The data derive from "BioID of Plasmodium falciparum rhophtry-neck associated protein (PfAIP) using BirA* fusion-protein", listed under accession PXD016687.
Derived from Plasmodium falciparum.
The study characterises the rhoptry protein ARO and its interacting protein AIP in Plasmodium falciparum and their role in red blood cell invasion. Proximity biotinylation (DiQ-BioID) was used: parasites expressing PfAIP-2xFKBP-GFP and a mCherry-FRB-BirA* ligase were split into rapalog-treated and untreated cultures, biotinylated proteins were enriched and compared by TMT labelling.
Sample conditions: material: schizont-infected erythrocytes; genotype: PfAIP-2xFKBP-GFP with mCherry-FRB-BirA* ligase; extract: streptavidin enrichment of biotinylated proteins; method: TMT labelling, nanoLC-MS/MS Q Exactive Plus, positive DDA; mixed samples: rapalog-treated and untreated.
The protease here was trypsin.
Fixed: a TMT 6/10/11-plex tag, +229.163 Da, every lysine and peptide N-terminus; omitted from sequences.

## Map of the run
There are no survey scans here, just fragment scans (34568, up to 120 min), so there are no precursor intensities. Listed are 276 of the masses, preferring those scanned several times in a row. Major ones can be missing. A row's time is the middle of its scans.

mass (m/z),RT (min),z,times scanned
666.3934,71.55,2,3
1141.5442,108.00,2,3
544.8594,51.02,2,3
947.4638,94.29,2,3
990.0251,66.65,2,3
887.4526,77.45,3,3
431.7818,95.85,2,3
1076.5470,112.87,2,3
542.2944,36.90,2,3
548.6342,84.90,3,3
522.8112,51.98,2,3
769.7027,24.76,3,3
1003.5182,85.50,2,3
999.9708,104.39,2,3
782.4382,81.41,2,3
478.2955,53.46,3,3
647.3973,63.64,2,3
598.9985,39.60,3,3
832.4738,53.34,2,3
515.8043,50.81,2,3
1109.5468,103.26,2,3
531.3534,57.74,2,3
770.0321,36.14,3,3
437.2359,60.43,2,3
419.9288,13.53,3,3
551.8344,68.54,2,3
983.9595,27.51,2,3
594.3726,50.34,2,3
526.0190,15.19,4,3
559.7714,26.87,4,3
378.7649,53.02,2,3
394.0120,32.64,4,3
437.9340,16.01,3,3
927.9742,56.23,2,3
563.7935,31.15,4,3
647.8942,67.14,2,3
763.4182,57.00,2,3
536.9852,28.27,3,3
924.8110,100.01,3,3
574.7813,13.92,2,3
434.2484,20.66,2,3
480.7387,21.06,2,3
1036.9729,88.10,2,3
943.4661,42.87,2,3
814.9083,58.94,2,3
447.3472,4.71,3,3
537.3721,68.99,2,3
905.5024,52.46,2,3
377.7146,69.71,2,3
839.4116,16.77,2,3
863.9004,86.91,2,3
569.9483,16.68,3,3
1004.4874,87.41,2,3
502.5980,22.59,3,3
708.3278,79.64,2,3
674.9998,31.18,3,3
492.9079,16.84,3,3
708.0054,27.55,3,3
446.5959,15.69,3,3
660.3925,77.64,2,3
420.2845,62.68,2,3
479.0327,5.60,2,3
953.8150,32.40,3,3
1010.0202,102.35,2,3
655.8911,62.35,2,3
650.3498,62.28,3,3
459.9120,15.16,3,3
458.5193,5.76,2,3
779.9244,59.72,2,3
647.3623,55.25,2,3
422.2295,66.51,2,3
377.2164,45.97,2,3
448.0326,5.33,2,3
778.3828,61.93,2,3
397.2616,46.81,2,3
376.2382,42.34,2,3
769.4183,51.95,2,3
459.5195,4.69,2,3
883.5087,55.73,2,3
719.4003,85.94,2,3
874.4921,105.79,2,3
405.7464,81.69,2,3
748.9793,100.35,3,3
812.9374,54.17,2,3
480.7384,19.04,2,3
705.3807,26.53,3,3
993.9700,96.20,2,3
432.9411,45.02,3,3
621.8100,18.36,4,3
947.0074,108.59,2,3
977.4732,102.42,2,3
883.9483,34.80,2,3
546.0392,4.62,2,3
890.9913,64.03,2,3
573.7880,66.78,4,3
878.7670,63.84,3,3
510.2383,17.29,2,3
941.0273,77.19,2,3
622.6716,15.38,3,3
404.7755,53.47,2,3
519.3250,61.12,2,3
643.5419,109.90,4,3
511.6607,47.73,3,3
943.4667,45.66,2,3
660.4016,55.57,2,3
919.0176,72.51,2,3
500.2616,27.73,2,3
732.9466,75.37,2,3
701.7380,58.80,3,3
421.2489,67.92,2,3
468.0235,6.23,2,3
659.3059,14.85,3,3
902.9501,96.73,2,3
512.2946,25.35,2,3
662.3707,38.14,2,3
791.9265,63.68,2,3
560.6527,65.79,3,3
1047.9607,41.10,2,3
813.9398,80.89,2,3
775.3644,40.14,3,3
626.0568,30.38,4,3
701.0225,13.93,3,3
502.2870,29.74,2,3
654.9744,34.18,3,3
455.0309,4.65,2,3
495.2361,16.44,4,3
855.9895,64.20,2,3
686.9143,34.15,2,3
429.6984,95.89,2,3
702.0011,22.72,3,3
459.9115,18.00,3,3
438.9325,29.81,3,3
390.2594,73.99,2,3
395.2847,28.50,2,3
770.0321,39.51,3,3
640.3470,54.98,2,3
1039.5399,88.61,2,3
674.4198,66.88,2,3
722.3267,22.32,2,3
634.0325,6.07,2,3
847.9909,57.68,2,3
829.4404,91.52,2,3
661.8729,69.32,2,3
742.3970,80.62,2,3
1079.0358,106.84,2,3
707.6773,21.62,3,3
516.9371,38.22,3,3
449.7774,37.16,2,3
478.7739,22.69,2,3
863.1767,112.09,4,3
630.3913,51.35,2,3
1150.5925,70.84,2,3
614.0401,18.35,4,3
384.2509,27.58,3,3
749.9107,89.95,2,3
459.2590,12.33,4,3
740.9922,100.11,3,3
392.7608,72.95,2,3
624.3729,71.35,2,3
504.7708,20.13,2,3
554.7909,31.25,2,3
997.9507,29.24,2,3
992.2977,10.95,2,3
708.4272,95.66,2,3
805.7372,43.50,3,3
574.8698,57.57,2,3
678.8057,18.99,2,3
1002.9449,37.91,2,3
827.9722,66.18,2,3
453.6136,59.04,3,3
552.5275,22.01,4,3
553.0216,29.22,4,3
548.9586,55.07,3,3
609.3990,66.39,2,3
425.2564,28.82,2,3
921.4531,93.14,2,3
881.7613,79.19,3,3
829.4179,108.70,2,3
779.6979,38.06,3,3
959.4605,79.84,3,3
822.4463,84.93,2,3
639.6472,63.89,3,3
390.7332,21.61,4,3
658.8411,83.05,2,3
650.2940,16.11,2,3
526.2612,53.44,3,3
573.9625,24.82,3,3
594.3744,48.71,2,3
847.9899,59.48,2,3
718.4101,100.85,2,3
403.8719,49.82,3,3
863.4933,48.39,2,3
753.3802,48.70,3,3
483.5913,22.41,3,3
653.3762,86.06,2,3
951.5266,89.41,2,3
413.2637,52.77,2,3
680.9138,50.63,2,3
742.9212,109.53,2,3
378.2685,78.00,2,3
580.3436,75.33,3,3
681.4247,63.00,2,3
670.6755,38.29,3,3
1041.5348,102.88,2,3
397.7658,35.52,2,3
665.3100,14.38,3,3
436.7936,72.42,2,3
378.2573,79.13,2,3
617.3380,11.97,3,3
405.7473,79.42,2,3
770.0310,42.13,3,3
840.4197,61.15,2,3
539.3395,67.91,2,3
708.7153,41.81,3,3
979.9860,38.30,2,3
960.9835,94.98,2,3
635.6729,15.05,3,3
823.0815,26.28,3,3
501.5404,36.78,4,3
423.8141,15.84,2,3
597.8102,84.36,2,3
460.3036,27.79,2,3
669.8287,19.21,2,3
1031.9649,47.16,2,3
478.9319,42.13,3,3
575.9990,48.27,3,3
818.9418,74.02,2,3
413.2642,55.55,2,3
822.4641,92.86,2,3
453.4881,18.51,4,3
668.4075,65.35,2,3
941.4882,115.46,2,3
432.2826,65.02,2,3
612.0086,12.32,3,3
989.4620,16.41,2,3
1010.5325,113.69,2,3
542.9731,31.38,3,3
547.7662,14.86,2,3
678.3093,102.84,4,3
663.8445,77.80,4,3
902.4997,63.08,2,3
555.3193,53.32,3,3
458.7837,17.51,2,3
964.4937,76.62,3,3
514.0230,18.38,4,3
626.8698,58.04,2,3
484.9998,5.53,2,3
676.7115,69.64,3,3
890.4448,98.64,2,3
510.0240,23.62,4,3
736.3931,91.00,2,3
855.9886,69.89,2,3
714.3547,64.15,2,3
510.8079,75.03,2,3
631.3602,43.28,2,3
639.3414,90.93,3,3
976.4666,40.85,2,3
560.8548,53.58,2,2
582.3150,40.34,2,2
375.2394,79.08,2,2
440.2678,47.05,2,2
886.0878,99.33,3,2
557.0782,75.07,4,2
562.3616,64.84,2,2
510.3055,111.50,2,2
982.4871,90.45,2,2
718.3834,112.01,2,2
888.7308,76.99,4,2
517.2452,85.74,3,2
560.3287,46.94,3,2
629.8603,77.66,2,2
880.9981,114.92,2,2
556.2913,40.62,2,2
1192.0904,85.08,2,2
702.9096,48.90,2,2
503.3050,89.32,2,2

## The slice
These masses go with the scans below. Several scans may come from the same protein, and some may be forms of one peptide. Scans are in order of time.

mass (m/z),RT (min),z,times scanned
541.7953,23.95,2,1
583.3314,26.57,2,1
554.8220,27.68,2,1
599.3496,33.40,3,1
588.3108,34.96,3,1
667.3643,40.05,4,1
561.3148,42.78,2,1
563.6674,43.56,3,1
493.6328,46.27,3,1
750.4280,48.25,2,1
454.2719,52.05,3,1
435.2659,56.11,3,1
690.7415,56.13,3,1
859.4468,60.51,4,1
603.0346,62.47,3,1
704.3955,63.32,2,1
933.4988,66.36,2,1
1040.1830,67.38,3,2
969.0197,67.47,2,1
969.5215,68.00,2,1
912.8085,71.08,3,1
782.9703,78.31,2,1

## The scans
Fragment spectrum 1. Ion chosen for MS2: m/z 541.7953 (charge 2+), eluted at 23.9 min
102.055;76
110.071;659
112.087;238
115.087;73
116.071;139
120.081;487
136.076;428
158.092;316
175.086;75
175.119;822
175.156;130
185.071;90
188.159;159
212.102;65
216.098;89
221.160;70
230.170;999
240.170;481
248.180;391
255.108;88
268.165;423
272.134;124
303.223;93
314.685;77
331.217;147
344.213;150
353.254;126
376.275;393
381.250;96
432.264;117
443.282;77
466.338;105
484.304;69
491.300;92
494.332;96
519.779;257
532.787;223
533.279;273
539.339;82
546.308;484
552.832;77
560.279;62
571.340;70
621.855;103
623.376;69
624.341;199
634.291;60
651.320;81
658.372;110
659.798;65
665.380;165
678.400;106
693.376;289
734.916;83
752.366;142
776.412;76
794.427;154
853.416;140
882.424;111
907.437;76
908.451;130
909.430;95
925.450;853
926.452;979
Annotation:
- 112.087: immonium R-NH3
- 120.081: immonium F
- 158.092: y1-NH3
- 175.119: y1
- 230.170: intact tag
- 272.134: y2-NH3
- 303.223: a1
- 331.217: b1
- 432.264: b2
- 532.787: prec-H2O++
- 533.279: prec-NH3++
- 546.308: b3
- 634.291: y5-NH3
- 651.320: y5
- 665.380: a4
- 693.376: b4
- 752.366: y6
- 776.412: b5-H2O
- 794.427: b5
Likeliest peptide: TTNFTNR
Reliability: 99%

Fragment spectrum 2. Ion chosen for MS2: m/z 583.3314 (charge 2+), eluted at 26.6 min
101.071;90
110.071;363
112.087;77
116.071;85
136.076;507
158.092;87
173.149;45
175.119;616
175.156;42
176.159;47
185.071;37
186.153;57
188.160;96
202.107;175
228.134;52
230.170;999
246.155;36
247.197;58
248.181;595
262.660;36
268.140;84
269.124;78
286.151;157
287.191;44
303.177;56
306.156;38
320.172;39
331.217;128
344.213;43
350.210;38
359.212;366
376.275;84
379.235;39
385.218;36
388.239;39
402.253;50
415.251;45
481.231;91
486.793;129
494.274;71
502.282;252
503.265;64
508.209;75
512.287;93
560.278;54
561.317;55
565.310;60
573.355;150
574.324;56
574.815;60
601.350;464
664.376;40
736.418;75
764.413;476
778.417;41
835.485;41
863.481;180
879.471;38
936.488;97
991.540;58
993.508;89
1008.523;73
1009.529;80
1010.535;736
Annotation:
- 101.071: immonium Q
- 112.087: immonium R-NH3
- 136.076: immonium Y
- 158.092: y1-NH3
- 175.119: y1
- 230.170: intact tag
- 286.151: y2-NH3
- 287.191: b1
- 303.177: y2
- 385.218: y3-NH3
- 388.239: b2
- 502.282: b3
- 565.310: y4
- 573.355: a4
- 574.324: prec-H2O++
- 574.815: prec-NH3++
- 601.350: b4
- 664.376: y5
- 736.418: a5
- 764.413: b5
- 778.417: y6
- 835.485: a6
- 863.481: b6
- 879.471: y7
- 991.540: b7
Likeliest peptide: GTNVYVQR
Reliability: 99%

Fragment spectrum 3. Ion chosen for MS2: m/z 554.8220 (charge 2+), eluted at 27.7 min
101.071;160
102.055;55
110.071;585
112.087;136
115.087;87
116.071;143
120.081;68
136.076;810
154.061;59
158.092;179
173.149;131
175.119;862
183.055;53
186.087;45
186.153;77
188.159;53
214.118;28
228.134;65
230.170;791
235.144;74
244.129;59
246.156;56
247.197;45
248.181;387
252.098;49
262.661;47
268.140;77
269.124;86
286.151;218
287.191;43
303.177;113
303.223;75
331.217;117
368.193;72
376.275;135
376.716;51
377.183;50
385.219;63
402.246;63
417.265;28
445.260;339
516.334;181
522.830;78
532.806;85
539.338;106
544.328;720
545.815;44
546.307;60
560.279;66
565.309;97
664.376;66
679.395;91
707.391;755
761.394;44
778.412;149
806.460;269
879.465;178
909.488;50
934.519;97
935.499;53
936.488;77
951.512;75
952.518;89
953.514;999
Against scan 2, this peptide measures about 57.02 Da lighter. Shared peaks include that scan's y1, y2, y4, y5 and y6. Shifted by that mass: scan 2's b2 to 331.217 (b1 here), b3 to 445.260 (b2 here), b4 to 544.328 (b3 here), b5 to 707.391 (b4 here), b6 to 806.460 (b5 here).
Annotation:
- 101.071: immonium Q
- 112.087: immonium R-NH3
- 136.076: immonium Y
- 158.092: y1-NH3
- 175.119: y1
- 214.118: int. NV
- 228.134: int. VQ
- 230.170: intact tag
- 286.151: y2-NH3
- 303.177: y2
- 303.223: a1
- 331.217: b1
- 377.183: int. NVY
- 385.219: y3-NH3
- 402.246: y3
- 417.265: a2
- 445.260: b2
- 516.334: a3
- 544.328: b3
- 545.815: prec-H2O++
- 546.307: prec-NH3++
- 565.309: y4
- 664.376: y5
- 679.395: a4
- 707.391: b4
- 761.394: y6-NH3
- 778.412: y6
- 806.460: b5
- 934.519: b6
Likeliest peptide: TNVYVQR
Reliability: 99%

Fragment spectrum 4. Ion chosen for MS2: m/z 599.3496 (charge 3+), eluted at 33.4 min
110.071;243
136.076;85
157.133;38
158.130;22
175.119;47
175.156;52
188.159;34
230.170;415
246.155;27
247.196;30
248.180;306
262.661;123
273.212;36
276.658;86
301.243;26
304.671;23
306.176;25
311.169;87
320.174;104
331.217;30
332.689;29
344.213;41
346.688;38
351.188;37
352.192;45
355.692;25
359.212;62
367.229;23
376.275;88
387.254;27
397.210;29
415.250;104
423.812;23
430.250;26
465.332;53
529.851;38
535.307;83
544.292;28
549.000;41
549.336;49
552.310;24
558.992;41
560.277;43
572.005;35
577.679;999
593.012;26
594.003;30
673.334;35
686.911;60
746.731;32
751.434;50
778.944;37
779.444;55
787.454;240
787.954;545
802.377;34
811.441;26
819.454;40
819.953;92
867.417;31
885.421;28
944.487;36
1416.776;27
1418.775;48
Annotation:
- 230.170: intact tag
- 331.217: a1
- 359.212: b1
- 376.275: y1
- 423.812: y3++
- 430.250: b2
- 544.292: b3
- 577.679: prec-CH4SO+++
- 593.012: prec-H2O+++
- 673.334: b4
- 802.377: b5
- 885.421: b6-CH4SO
Likeliest peptide: EANEEM[Oxidation]IKK via the M+1 peak
Reliability: 85%

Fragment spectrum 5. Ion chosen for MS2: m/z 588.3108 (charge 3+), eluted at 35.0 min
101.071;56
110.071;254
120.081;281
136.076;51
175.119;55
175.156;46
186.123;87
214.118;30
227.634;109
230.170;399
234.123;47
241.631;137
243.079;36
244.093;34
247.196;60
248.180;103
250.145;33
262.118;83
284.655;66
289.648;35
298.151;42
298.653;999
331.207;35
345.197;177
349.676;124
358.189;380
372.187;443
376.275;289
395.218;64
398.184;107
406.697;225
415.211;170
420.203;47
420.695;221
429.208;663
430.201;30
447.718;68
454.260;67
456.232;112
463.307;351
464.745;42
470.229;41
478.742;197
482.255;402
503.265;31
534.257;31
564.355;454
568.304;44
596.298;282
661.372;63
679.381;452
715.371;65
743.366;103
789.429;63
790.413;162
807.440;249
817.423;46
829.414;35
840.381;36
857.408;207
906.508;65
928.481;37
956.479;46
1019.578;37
Annotation:
- 101.071: immonium Q
- 110.071: immonium H
- 120.081: immonium F
- 186.123: int. NV-CO
- 214.118: int. NV
- 230.170: intact tag
- 234.123: int. NF-CO
- 241.631: b2++
- 244.093: int. QD
- 262.118: int. NF
- 289.648: b3-H2O++
- 298.653: b3++
- 345.197: b1
- 372.187: b4++
- 376.275: y1
- 395.218: y5-H2O++
- 420.203: b5-H2O++
- 420.695: b5-NH3++
- 429.208: b5++
- 454.260: a2
- 463.307: y2
- 470.229: b6-NH3++
- 478.742: b6++
- 482.255: b2
- 534.257: b7-NH3++
- 564.355: y3
- 568.304: a3
- 596.298: b3
- 661.372: y4-H2O
- 679.381: y4
- 715.371: a4
- 743.366: b4
- 789.429: y5-H2O
- 790.413: y5-NH3
- 807.440: y5
- 829.414: a5
- 840.381: b5-NH3
- 857.408: b5
- 906.508: y6
- 928.481: a6
- 956.479: b6
Likeliest peptide: DHNFNVQDTSK
Reliability: 99%

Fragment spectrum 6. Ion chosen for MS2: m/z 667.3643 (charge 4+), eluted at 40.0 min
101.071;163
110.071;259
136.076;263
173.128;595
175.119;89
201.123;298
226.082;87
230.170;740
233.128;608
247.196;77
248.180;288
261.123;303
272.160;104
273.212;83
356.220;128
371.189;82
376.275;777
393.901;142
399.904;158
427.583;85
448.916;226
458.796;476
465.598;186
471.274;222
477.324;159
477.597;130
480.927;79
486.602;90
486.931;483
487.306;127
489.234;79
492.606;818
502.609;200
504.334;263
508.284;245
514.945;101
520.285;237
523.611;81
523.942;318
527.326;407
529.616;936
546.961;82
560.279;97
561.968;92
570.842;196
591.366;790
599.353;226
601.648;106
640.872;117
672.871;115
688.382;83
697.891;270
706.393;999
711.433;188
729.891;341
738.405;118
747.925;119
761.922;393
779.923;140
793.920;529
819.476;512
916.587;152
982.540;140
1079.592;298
Annotation:
- 101.071: immonium Q
- 110.071: immonium H
- 136.076: immonium Y
- 230.170: intact tag
- 233.128: int. PY-CO
- 261.123: int. PY
- 376.275: y1
- 399.904: b7+++
- 448.916: b8+++
- 458.796: b4++
- 486.931: b9+++
- 487.306: y2-NH3
- 489.234: int. PYID
- 504.334: y2
- 527.326: b5++
- 529.616: b10+++
- 561.968: b11+++
- 570.842: b6++
- 591.366: y3
- 599.353: b7++
- 672.871: b8++
- 688.382: y4-H2O
- 706.393: y4
- 729.891: b9++
- 793.920: b10++
- 819.476: y5
- 916.587: b4
- 982.540: y6
- 1079.592: y7
Likeliest peptide: TIKDHSGM[Oxidation]NQPYIDSQK via the M+1 peak
Reliability: 99%

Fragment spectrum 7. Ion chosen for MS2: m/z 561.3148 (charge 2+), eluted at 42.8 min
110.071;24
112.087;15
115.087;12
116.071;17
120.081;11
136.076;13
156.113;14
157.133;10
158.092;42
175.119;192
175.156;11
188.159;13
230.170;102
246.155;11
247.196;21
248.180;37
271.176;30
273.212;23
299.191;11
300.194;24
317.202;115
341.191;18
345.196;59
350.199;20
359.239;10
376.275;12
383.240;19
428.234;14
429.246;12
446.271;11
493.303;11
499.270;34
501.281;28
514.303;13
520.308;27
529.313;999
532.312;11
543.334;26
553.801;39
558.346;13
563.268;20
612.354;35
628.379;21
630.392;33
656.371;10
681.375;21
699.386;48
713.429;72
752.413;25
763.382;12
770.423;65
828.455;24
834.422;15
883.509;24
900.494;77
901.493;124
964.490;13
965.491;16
Annotation:
- 112.087: immonium R-NH3
- 158.092: y1-NH3
- 175.119: y1
- 230.170: intact tag
- 271.176: y2-NH3
- 317.202: a1
- 345.196: b1
- 359.239: y3
- 428.234: b2-CH4SO
- 429.246: y4-NH3
- 446.271: y4
- 499.270: b3-CH4SO
- 529.313: prec-CH4SO++
- 563.268: b3
- 612.354: b4-CH4SO
- 630.392: y6
- 699.386: b5-CH4SO
- 713.429: y7-CH4SO
- 763.382: b5
- 770.423: b6-CH4SO
- 834.422: b6
- 883.509: b7-CH4SO
Likeliest peptide: DM[Oxidation]AISALR
Reliability: 99%

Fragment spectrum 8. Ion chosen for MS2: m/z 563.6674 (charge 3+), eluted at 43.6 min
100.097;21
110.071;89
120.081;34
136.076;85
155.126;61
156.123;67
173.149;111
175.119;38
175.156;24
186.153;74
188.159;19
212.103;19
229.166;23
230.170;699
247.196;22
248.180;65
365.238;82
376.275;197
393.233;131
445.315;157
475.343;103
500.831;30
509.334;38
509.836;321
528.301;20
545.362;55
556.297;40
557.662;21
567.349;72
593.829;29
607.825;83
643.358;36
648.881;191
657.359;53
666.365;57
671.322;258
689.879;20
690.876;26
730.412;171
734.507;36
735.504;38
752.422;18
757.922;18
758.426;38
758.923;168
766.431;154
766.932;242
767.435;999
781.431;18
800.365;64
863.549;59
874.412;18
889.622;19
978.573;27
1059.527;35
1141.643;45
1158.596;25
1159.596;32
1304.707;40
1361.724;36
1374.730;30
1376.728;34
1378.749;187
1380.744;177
Annotation:
- 136.076: immonium Y
- 230.170: intact tag
- 365.238: a1
- 376.275: y1
- 393.233: b1
- 445.315: y4++
- 475.343: y2
- 500.831: y5-H2O++
- 509.836: y5++
- 528.301: a2
- 556.297: b2
- 557.662: prec-H2O+++
- 567.349: y6++
- 607.825: b6++
- 648.881: y7++
- 657.359: b7++
- 671.322: b3
- 800.365: b4
- 889.622: y4
Likeliest peptide: YYDEGKVK
Reliability: 99%

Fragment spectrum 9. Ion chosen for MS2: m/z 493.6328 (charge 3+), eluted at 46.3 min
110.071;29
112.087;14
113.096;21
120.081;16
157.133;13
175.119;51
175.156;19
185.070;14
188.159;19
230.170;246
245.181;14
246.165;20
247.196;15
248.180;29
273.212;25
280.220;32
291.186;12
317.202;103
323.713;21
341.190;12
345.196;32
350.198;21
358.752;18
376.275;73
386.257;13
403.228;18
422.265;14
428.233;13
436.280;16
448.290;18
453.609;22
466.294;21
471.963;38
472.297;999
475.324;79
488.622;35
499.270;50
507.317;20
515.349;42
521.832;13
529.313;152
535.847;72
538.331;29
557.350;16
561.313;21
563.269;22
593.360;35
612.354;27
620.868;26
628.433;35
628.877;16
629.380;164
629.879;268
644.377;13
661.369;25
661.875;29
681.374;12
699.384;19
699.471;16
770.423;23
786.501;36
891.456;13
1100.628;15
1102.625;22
Annotation:
- 112.087: immonium R-NH3
- 230.170: intact tag
- 317.202: a1
- 345.196: b1
- 358.752: y4++
- 376.275: y1
- 428.233: b2-CH4SO
- 472.297: prec-CH4SO+++
- 499.270: b3-CH4SO
- 515.349: y2-NH3
- 563.269: b3
- 612.354: b4-CH4SO
- 628.433: y3-NH3
- 699.384: b5-CH4SO
- 699.471: y4-NH3
- 770.423: b6-CH4SO
- 786.501: y5-NH3
Likeliest peptide: DM[Oxidation]AISALRK
Reliability: 90%

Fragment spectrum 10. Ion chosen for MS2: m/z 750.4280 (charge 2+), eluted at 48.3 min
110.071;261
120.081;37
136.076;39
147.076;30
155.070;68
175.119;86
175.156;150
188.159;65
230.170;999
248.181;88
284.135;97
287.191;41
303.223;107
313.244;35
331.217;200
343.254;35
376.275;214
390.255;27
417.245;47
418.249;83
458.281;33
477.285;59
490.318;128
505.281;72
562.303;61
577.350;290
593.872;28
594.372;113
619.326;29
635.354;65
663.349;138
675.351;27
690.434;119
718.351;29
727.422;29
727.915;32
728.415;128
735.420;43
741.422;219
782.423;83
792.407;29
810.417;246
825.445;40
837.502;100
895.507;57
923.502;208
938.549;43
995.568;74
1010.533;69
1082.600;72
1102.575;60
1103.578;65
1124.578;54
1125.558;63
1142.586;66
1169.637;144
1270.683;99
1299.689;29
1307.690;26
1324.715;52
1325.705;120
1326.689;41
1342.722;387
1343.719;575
Annotation:
- 120.081: immonium F
- 230.170: intact tag
- 303.223: a1
- 331.217: b1
- 376.275: y1
- 390.255: a2
- 418.249: b2
- 477.285: a3
- 490.318: y2
- 505.281: b3
- 562.303: b4
- 577.350: y3
- 635.354: a5
- 663.349: b5
- 690.434: y4
- 741.422: prec-H2O++
- 782.423: a6
- 792.407: b6-H2O
- 810.417: b6
- 837.502: y5
- 895.507: a7
- 923.502: b7
- 938.549: y6
- 995.568: y7
- 1010.533: b8
- 1082.600: y8
- 1124.578: b9
- 1169.637: y9
Likeliest peptide: TSSGTFISNK
Reliability: 99%

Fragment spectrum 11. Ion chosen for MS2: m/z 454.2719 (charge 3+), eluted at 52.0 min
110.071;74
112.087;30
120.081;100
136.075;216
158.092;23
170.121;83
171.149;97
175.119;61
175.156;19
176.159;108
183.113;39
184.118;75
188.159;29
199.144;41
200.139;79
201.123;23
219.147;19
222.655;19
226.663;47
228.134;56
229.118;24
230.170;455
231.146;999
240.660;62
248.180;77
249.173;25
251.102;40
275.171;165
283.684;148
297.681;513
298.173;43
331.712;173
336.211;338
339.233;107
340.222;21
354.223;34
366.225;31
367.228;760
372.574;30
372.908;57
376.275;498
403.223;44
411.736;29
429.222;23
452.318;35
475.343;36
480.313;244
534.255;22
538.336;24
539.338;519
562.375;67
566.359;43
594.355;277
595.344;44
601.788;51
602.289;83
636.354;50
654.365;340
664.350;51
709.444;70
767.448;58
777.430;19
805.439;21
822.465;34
Annotation:
- 110.071: immonium H
- 136.075: immonium Y
- 184.118: b1++
- 200.139: int. LN-CO
- 201.123: int. ID-CO
- 228.134: int. LN
- 229.118: int. ID
- 230.170: intact tag
- 240.660: b2++
- 297.681: b3++
- 339.233: a1
- 354.223: b4++
- 367.228: b1
- 376.275: y1
- 403.223: b5-NH3++
- 411.736: b5++
- 452.318: a2
- 480.313: b2
- 539.338: y2
- 566.359: a3
- 594.355: b3
- 636.354: y3-H2O
- 654.365: y3
- 767.448: y4
- 805.439: b5-NH3
- 822.465: b5
Likeliest peptide: HLNIDYK
Reliability: 98%

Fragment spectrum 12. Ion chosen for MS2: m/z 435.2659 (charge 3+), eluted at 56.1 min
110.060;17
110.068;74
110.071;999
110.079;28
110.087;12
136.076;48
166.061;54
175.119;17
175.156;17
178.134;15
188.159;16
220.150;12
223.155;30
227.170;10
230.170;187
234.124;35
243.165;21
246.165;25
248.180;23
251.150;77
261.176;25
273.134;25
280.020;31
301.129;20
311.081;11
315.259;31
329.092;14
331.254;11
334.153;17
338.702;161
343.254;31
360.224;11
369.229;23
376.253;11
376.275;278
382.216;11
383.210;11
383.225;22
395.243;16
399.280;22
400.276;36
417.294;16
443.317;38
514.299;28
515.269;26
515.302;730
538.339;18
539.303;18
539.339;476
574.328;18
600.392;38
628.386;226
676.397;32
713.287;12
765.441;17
Annotation:
- 110.071: immonium H
- 136.076: immonium Y
- 223.155: int. LH-CO
- 230.170: intact tag
- 251.150: int. LH
- 273.134: int. HY-CO
- 301.129: int. HY
- 315.259: a1
- 338.702: y3++
- 343.254: b1
- 376.275: y1
- 383.225: b5++
- 395.243: y4++
- 400.276: b2
- 515.302: b3
- 539.339: y2
- 600.392: a4
- 628.386: b4
- 676.397: y3
- 765.441: b5
Likeliest peptide: IGDLHYK
Reliability: 99%

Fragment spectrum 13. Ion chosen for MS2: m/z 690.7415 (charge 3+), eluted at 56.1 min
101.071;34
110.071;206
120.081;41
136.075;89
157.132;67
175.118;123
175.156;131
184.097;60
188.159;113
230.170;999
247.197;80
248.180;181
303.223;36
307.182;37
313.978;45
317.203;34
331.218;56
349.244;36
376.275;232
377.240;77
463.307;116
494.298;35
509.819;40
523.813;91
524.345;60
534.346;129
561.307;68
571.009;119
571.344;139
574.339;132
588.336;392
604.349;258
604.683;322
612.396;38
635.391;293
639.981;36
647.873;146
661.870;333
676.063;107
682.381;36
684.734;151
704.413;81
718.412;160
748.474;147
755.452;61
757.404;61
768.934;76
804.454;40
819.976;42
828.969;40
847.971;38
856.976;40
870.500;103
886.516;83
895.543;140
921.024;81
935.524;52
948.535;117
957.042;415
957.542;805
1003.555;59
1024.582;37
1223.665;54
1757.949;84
Annotation:
- 101.071: immonium Q
- 120.081: immonium F
- 230.170: intact tag
- 303.223: a1
- 331.218: b1
- 376.275: y1
- 463.307: y2
- 523.813: b5++
- 534.346: y3
- 561.307: b3
- 588.336: b6++
- 635.391: y4
- 661.870: b7++
- 684.734: prec-H2O+++
- 718.412: b8++
- 748.474: y5
- 755.452: y9++
- 768.934: b9++
- 804.454: b10++
- 819.976: y10++
- 847.971: b11++
- 870.500: y11++
- 895.543: y6
- 1024.582: y7
Likeliest peptide: TTEKQEFITASK
Reliability: 99%

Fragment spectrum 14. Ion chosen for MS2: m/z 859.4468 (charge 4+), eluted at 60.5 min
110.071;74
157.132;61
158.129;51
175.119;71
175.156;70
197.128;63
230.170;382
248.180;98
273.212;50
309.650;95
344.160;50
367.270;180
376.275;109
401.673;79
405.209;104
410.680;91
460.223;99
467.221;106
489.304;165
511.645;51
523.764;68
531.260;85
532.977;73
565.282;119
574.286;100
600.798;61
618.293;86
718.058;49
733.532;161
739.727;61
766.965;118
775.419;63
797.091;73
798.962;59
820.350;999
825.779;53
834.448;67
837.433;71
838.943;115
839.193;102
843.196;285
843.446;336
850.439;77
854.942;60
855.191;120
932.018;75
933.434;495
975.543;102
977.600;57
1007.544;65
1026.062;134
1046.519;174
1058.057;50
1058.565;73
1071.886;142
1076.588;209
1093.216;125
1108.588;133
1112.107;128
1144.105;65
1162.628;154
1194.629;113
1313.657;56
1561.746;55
Annotation:
- 230.170: intact tag
- 367.270: y2++
- 376.275: y1
- 460.223: b2
- 489.304: y4++
- 531.260: b3
- 532.977: y7+++
- 618.293: b4
- 733.532: y2
- 766.965: y7-CH4SO++
- 798.962: y7++
- 820.350: b6
- 834.448: y16+++
- 843.196: prec-CH4SO++++
- 843.446: prec-CH4SO++++ iso1
- 854.942: prec-NH3++++
- 855.191: prec-NH3++++ iso1
- 933.434: b7
- 975.543: y11-CH4SO++
- 977.600: y4
- 1007.544: y11++
- 1026.062: y12-CH4SO++
- 1046.519: b8
- 1058.057: y12++
- 1058.565: y12++ iso1
- 1076.588: y13-CH4SO++
- 1108.588: y13++
- 1112.107: y14-CH4SO++
- 1144.105: y14++
- 1162.628: y15-CH4SO++
- 1194.629: y15++
Likeliest peptide: DDASSDILTATTSTNDM[Oxidation]KDEDKK via the M+1 peak
Reliability: 99%

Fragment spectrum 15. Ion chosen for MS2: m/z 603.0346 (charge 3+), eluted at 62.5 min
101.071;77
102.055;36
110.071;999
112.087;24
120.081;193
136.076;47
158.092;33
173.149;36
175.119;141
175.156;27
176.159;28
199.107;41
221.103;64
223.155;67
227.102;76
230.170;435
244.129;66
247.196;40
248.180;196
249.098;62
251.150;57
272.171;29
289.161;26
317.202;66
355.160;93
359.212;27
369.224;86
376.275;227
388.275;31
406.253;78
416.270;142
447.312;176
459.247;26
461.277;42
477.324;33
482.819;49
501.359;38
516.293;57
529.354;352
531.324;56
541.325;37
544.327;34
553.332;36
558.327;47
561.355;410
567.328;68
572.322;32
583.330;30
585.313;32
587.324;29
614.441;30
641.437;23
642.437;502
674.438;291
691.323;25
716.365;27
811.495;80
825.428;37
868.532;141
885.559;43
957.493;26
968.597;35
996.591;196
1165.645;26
Annotation:
- 101.071: immonium Q
- 102.055: immonium E
- 110.071: immonium H
- 199.107: int. PE-CO
- 223.155: int. HL-CO
- 227.102: int. PE
- 230.170: intact tag
- 251.150: int. HL
- 317.202: b1
- 355.160: int. PEQ
- 376.275: y1
- 388.275: a2
- 406.253: y5++
- 416.270: b2
- 447.312: y2
- 501.359: a3
- 529.354: b3
- 544.327: y3-NH3
- 558.327: b8-H2O++
- 561.355: y3
- 567.328: b8++
- 583.330: y8++
- 614.441: a4
- 642.437: b4
- 674.438: y4
- 811.495: y5
- 868.532: b6
- 968.597: a7
- 996.591: b7
- 1165.645: y8
Likeliest peptide: SVILPEQHLNAK
Reliability: 99%

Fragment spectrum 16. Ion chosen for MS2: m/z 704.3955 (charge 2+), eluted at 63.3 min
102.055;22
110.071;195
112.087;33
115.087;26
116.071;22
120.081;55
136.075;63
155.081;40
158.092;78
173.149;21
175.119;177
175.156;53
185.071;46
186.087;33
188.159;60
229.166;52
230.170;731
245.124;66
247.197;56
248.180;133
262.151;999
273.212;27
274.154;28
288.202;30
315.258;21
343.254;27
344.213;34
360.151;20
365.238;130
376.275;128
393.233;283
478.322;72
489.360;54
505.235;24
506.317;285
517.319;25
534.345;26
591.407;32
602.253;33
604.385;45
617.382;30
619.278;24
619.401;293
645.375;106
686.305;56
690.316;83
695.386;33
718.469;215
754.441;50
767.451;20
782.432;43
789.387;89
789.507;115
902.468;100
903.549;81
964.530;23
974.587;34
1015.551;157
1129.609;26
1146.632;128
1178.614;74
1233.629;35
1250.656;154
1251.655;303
Annotation:
- 112.087: immonium R-NH3
- 136.075: immonium Y
- 158.092: y1-NH3
- 175.119: y1
- 186.087: int. AN
- 230.170: intact tag
- 245.124: y2-NH3
- 262.151: y2
- 360.151: y3-NH3
- 365.238: a1
- 393.233: b1
- 478.322: a2
- 505.235: y5
- 506.317: b2
- 591.407: a3
- 602.253: y6-NH3
- 619.278: y6
- 619.401: b3
- 690.316: y7
- 695.386: prec-H2O++
- 718.469: b4
- 789.387: y8
- 789.507: b5
- 902.468: y9
- 903.549: b6
- 974.587: b7
- 1015.551: y10
- 1129.609: b9-NH3
- 1146.632: b9
Likeliest peptide: YLIVANAGDSR
Reliability: 99%

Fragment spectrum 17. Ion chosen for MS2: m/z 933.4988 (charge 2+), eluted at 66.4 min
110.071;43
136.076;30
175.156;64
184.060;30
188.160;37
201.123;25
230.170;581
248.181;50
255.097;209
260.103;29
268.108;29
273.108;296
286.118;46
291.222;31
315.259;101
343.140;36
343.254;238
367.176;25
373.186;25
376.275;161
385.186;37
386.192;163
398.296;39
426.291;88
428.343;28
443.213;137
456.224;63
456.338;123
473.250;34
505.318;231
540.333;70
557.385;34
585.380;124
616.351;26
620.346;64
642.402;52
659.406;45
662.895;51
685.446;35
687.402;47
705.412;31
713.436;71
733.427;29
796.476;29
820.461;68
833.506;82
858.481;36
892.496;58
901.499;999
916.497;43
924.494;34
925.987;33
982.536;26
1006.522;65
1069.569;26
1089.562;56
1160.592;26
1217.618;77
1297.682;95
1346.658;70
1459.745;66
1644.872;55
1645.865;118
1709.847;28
Annotation:
- 230.170: intact tag
- 315.259: a1
- 343.254: b1
- 376.275: y1
- 428.343: a2
- 456.338: b2
- 505.318: y2
- 557.385: a3
- 585.380: b3
- 620.346: y3
- 642.402: b4
- 685.446: a5
- 713.436: b5
- 733.427: y4
- 796.476: b6-CH4SO
- 820.461: y5
- 901.499: prec-CH4SO++
- 924.494: prec-H2O++
- 982.536: b8-CH4SO
- 1006.522: y7
- 1069.569: b9-CH4SO
- 1089.562: y8-CH4SO
- 1160.592: y9-CH4SO
- 1217.618: y10-CH4SO
- 1297.682: b11-CH4SO
- 1346.658: y11-CH4SO
- 1459.745: y12-CH4SO
Likeliest peptide: LIEGAM[Oxidation]GESIDEK
Reliability: 99%

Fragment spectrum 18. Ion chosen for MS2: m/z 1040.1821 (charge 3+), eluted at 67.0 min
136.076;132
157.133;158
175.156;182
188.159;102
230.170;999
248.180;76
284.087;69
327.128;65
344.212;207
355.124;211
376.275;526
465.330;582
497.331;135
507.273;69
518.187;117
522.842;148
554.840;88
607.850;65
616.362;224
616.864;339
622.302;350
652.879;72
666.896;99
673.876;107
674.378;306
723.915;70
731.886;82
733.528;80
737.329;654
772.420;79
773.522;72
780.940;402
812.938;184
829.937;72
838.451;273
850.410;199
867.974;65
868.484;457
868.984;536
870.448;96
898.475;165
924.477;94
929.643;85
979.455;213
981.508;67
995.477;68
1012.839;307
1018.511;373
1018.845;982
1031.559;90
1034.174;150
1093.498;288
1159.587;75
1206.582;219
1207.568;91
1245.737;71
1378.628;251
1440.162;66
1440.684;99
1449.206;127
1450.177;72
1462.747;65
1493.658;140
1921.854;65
Annotation:
- 136.076: immonium Y
- 230.170: intact tag
- 344.212: b1
- 376.275: y1
- 465.330: y4-CH4SO++
- 497.331: y4++
- 507.273: b2
- 522.842: y5-CH4SO++
- 554.840: y5++
- 622.302: b3
- 733.528: y2
- 737.329: b4
- 780.940: y10-CH4SO++
- 812.938: y10++
- 838.451: y11-CH4SO++
- 850.410: b5
- 870.448: y11++
- 979.455: b6
- 1018.511: prec-CH4SO+++
- 1018.845: prec-CH4SO+++ iso1
- 1034.174: prec-NH3+++
- 1093.498: b7
- 1206.582: b8
- 1378.628: b10
- 1493.658: b11
Likeliest peptide: NYDDIENLGDN[Deamidated]NNSSNDM[Oxidation]LKK via the M+1 peak
Reliability: 85%

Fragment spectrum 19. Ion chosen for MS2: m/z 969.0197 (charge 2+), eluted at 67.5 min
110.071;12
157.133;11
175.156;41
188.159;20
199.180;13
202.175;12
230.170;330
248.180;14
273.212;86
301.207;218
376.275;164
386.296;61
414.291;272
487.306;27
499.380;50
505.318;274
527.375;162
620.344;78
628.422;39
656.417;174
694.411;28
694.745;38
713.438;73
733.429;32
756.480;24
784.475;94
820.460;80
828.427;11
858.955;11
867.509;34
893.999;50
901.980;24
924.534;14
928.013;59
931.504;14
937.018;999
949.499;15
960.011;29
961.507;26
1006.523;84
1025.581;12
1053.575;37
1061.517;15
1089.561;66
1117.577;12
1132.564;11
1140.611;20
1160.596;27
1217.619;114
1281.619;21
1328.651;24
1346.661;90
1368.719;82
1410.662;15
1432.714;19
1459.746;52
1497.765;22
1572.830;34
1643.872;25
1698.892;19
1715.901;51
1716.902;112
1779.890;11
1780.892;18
Against scan 17, the neutral mass is about 71.04 Da heavier. Recurring here: that scan's y1, y2, y3, y4, y5 and y7. Moved by the same mass: scan 17's b1 to 414.291 (b2 here), b2 to 527.375 (b3 here), b3 to 656.417 (b4 here), b4 to 713.438 (b5 here), b5 to 784.475 (b6 here).
Annotation:
- 230.170: intact tag
- 273.212: a1
- 301.207: b1
- 376.275: y1
- 386.296: a2
- 414.291: b2
- 487.306: y2-H2O
- 499.380: a3
- 505.318: y2
- 527.375: b3
- 620.344: y3
- 628.422: a4
- 656.417: b4
- 713.438: b5
- 733.429: y4
- 756.480: a6
- 784.475: b6
- 820.460: y5
- 867.509: b7-CH4SO
- 924.534: b8-CH4SO
- 931.504: b7
- 937.018: prec-CH4SO++
- 949.499: y6
- 960.011: prec-H2O++
- 1006.523: y7
- 1053.575: b9-CH4SO
- 1089.561: y8-CH4SO
- 1117.577: b9
- 1140.611: b10-CH4SO
- 1160.596: y9-CH4SO
- 1217.619: y10-CH4SO
- 1281.619: y10
- 1346.661: y11-CH4SO
- 1368.719: b12-CH4SO
- 1410.662: y11
- 1432.714: b12
- 1459.746: y12-CH4SO
- 1497.765: b13-CH4SO
- 1572.830: y13-CH4SO
Likeliest peptide: ALIEGAM[Oxidation]GESIDEK
Reliability: 99%

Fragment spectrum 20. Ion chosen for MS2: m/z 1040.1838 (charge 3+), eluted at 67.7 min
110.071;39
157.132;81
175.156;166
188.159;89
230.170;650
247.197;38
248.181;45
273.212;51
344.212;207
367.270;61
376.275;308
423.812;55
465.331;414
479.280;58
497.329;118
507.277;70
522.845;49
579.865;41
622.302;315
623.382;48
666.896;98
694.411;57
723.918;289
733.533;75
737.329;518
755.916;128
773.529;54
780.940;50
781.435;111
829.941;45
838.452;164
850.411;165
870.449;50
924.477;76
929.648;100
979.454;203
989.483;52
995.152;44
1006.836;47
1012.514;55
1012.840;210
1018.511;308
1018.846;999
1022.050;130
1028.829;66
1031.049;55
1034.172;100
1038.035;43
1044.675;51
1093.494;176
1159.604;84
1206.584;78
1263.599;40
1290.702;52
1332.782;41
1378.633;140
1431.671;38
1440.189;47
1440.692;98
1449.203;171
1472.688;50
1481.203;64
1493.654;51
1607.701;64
Annotation:
- 230.170: intact tag
- 344.212: b1
- 367.270: y2++
- 376.275: y1
- 423.812: y3++
- 465.331: y4-CH4SO++
- 479.280: a2
- 497.329: y4++
- 507.277: b2
- 622.302: b3
- 723.918: y9-CH4SO++
- 733.533: y2
- 737.329: b4
- 755.916: y9++
- 838.452: y11-CH4SO++
- 850.411: b5
- 870.449: y11++
- 929.648: y4-CH4SO
- 979.454: b6
- 1018.511: prec-CH4SO+++
- 1018.846: prec-CH4SO+++ iso1
- 1034.172: prec-NH3+++
- 1044.675: y5-CH4SO
- 1093.494: b7
- 1206.584: b8
- 1263.599: b9
- 1332.782: y8-CH4SO
- 1378.633: b10
- 1493.654: b11
- 1607.701: b12
Likeliest peptide: NYDDIENLGDN[Deamidated]NNSSNDM[Oxidation]LKK via the M+1 peak
Reliability: 45%
Other contenders: NYDDIENLGDNN[Deamidated]NSSNDM[Oxidation]LKK via the M+1 peak (confidence 40%)

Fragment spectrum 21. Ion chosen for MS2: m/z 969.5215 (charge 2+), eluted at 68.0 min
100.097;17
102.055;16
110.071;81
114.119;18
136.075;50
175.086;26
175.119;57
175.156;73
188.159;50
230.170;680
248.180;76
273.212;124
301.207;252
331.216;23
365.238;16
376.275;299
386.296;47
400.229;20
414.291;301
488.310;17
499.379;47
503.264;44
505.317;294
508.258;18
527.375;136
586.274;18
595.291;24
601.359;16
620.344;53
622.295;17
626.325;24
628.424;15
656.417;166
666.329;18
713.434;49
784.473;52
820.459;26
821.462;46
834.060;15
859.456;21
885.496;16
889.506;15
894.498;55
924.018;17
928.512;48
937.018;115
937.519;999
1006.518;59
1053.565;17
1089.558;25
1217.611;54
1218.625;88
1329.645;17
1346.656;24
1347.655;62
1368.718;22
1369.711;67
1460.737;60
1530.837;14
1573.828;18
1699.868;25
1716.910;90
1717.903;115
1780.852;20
Annotation:
- 102.055: immonium E
- 230.170: intact tag
- 273.212: a1
- 301.207: b1
- 376.275: y1
- 386.296: a2
- 414.291: b2
- 499.379: a3
- 505.317: y2
- 527.375: b3
- 620.344: y3
- 628.424: a4
- 656.417: b4
- 713.434: b5
- 784.473: b6
- 820.459: y5
- 821.462: y5 iso1
- 937.018: prec-CH4SO++
- 937.519: prec-CH4SO++ iso1
- 1006.518: y7
- 1089.558: y8-CH4SO
- 1217.611: y10-CH4SO
- 1346.656: y11-CH4SO
- 1347.655: y11-CH4SO iso1
- 1368.718: b12-CH4SO
- 1369.711: b12-CH4SO iso1
Likeliest peptide: ALIEGAM[Oxidation]GESIDEK via the M+1 peak
Reliability: 99%

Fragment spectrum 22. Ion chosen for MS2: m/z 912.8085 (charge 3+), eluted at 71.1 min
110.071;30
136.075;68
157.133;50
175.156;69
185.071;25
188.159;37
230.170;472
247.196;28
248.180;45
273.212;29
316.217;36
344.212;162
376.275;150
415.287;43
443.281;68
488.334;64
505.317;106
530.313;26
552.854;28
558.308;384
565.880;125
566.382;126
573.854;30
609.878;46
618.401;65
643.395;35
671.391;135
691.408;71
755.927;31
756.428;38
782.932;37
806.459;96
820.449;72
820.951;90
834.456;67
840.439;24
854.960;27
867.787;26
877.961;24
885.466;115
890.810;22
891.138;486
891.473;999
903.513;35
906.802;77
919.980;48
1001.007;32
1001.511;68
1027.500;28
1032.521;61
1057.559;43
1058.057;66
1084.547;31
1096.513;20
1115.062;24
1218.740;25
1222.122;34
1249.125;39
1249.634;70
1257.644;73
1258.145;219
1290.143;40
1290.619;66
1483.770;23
Annotation:
- 136.075: immonium Y
- 230.170: intact tag
- 316.217: a1
- 344.212: b1
- 376.275: y1
- 415.287: a2
- 443.281: b2
- 488.334: y4++
- 505.317: y2
- 530.313: a3
- 552.854: y5++
- 558.308: b3
- 609.878: y6++
- 618.401: y3
- 643.395: a4
- 671.391: b4
- 691.408: y7++
- 755.927: y8++
- 756.428: y8++ iso1
- 806.459: a5
- 820.449: y9++
- 820.951: y9++ iso1
- 834.456: b5
- 877.961: y10++
- 891.138: prec-CH4SO+++
- 891.473: prec-CH4SO+++ iso1
- 906.802: prec-NH3+++
- 1032.521: b7-CH4SO
- 1096.513: b7
- 1218.740: y6
Likeliest peptide: NVDIYM[Oxidation]DEEYNEKIEK via the M+1 peak
Reliability: 99%

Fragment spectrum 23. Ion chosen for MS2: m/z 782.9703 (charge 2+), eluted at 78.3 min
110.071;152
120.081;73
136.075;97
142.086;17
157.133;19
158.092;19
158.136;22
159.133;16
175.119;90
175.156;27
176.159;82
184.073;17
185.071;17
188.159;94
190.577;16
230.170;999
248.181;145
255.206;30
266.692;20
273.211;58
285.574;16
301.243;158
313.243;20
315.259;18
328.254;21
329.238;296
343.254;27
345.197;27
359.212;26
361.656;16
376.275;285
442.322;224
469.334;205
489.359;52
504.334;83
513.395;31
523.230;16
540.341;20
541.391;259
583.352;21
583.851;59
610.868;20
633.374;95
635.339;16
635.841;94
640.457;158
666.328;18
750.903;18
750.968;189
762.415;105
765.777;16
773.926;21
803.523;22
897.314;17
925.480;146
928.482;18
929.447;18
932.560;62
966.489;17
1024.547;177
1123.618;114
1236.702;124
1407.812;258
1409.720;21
Annotation:
- 136.075: immonium Y
- 230.170: intact tag
- 301.243: a1
- 329.238: b1
- 376.275: y1
- 442.322: b2
- 504.334: y2
- 513.395: a3
- 541.391: b3
- 633.374: y3
- 640.457: b4
- 762.415: y4
- 803.523: b5
- 925.480: y5
- 932.560: b6
- 1024.547: y6
- 1123.618: y7
- 1236.702: y8
Likeliest peptide: VLVVYEEQK
Reliability: 99%

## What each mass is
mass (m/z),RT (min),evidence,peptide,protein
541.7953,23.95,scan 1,TTNFTNR,Uncharacterized protein (A0A143ZY62)
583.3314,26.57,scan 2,GTNVYVQR,Photosensitized INA-labeled protein PHIL1 (Q8I253)
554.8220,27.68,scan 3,TNVYVQR,Photosensitized INA-labeled protein PHIL1 (Q8I253)
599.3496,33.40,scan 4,EANEEM[Oxidation]IKK via the M+1 peak,protein-serine/threonine phosphatase (O43966)
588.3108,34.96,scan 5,DHNFNVQDTSK,"AP-3 complex subunit beta, putative (C6KSX7)"
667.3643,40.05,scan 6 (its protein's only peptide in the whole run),TIKDHSGM[Oxidation]NQPYIDSQK via the M+1 peak,"Ataxin-2 like protein, putative (Q8ILA7) (rests on one peptide)"
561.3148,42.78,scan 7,DM[Oxidation]AISALR,"Nascent polypeptide-associated complex subunit alpha, putative (C6KT55)"
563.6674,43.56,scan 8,YYDEGKVK,Photosensitized INA-labeled protein PHIL1 (Q8I253)
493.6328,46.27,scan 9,DM[Oxidation]AISALRK,"Nascent polypeptide-associated complex subunit alpha, putative (C6KT55)"
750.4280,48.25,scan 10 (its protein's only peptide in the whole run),TSSGTFISNK,"Proteasome subunit beta type-6, putative (Q8I0U7) (rests on one peptide)"
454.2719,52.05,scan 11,HLNIDYK,Endoplasmic reticulum chaperone GRP170 (C0H5H0)
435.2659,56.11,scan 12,IGDLHYK,protein-serine/threonine phosphatase (O43966)
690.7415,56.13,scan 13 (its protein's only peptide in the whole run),TTEKQEFITASK,"Ataxin-2 like protein, putative (Q8ILA7) (rests on one peptide)"
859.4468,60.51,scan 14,DDASSDILTATTSTNDM[Oxidation]KDEDKK via the M+1 peak,protein-serine/threonine phosphatase (O43966)
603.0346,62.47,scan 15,SVILPEQHLNAK,Photosensitized INA-labeled protein PHIL1 (Q8I253)
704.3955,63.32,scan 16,YLIVANAGDSR,protein-serine/threonine phosphatase (O43966)
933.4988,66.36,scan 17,LIEGAM[Oxidation]GESIDEK,protein-serine/threonine phosphatase (O43966)
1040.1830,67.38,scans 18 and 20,NYDDIENLGDN[Deamidated]NNSSNDM[Oxidation]LKK via the M+1 peak,protein-serine/threonine phosphatase (O43966)
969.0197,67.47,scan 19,ALIEGAM[Oxidation]GESIDEK,protein-serine/threonine phosphatase (O43966)
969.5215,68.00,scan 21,ALIEGAM[Oxidation]GESIDEK via the M+1 peak,protein-serine/threonine phosphatase (O43966)
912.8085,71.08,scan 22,NVDIYM[Oxidation]DEEYNEKIEK via the M+1 peak,Uncharacterized protein (A0A143ZY62)
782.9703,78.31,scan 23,VLVVYEEQK,Endoplasmic reticulum chaperone GRP170 (C0H5H0)

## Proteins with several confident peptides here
- Scans 1 and 22: 2 peptides of Uncharacterized protein (PF3D7_0703900, A0A143ZY62). These scans cover residues 3569-3575 and 3845-3860 of its 4358 residues.
- Scans 2, 3, 8 and 15: 4 peptides of Photosensitized INA-labeled protein PHIL1 (PF3D7_0109000, Q8I253). These scans cover residues 28-39, 77-84 and 203-210 of its 224 residues.
- Scans 4, 12, 14, 16, 17, 18, 19, 20 and 21: 7 peptides of protein-serine/threonine phosphatase (O43966). These scans cover residues 90-98, 267-310, 347-360, 636-646 and 695-701 of its 920 residues.
- Scans 6 and 13: 2 peptides of Ataxin-2 like protein, putative (PF3D7_1435700.1, Q8ILA7). These scans cover residues 374-385 and 406-422 of its 908 residues.
- Scans 7 and 9: 2 peptides of Nascent polypeptide-associated complex subunit alpha, putative (PF3D7_0621800, C6KT55). These scans cover residues 162-170 of its 184 residues.
- Scans 11 and 23: 2 peptides of Endoplasmic reticulum chaperone GRP170 (PF3D7_1344200, C0H5H0). These scans cover residues 182-188 and 562-570 of its 932 residues.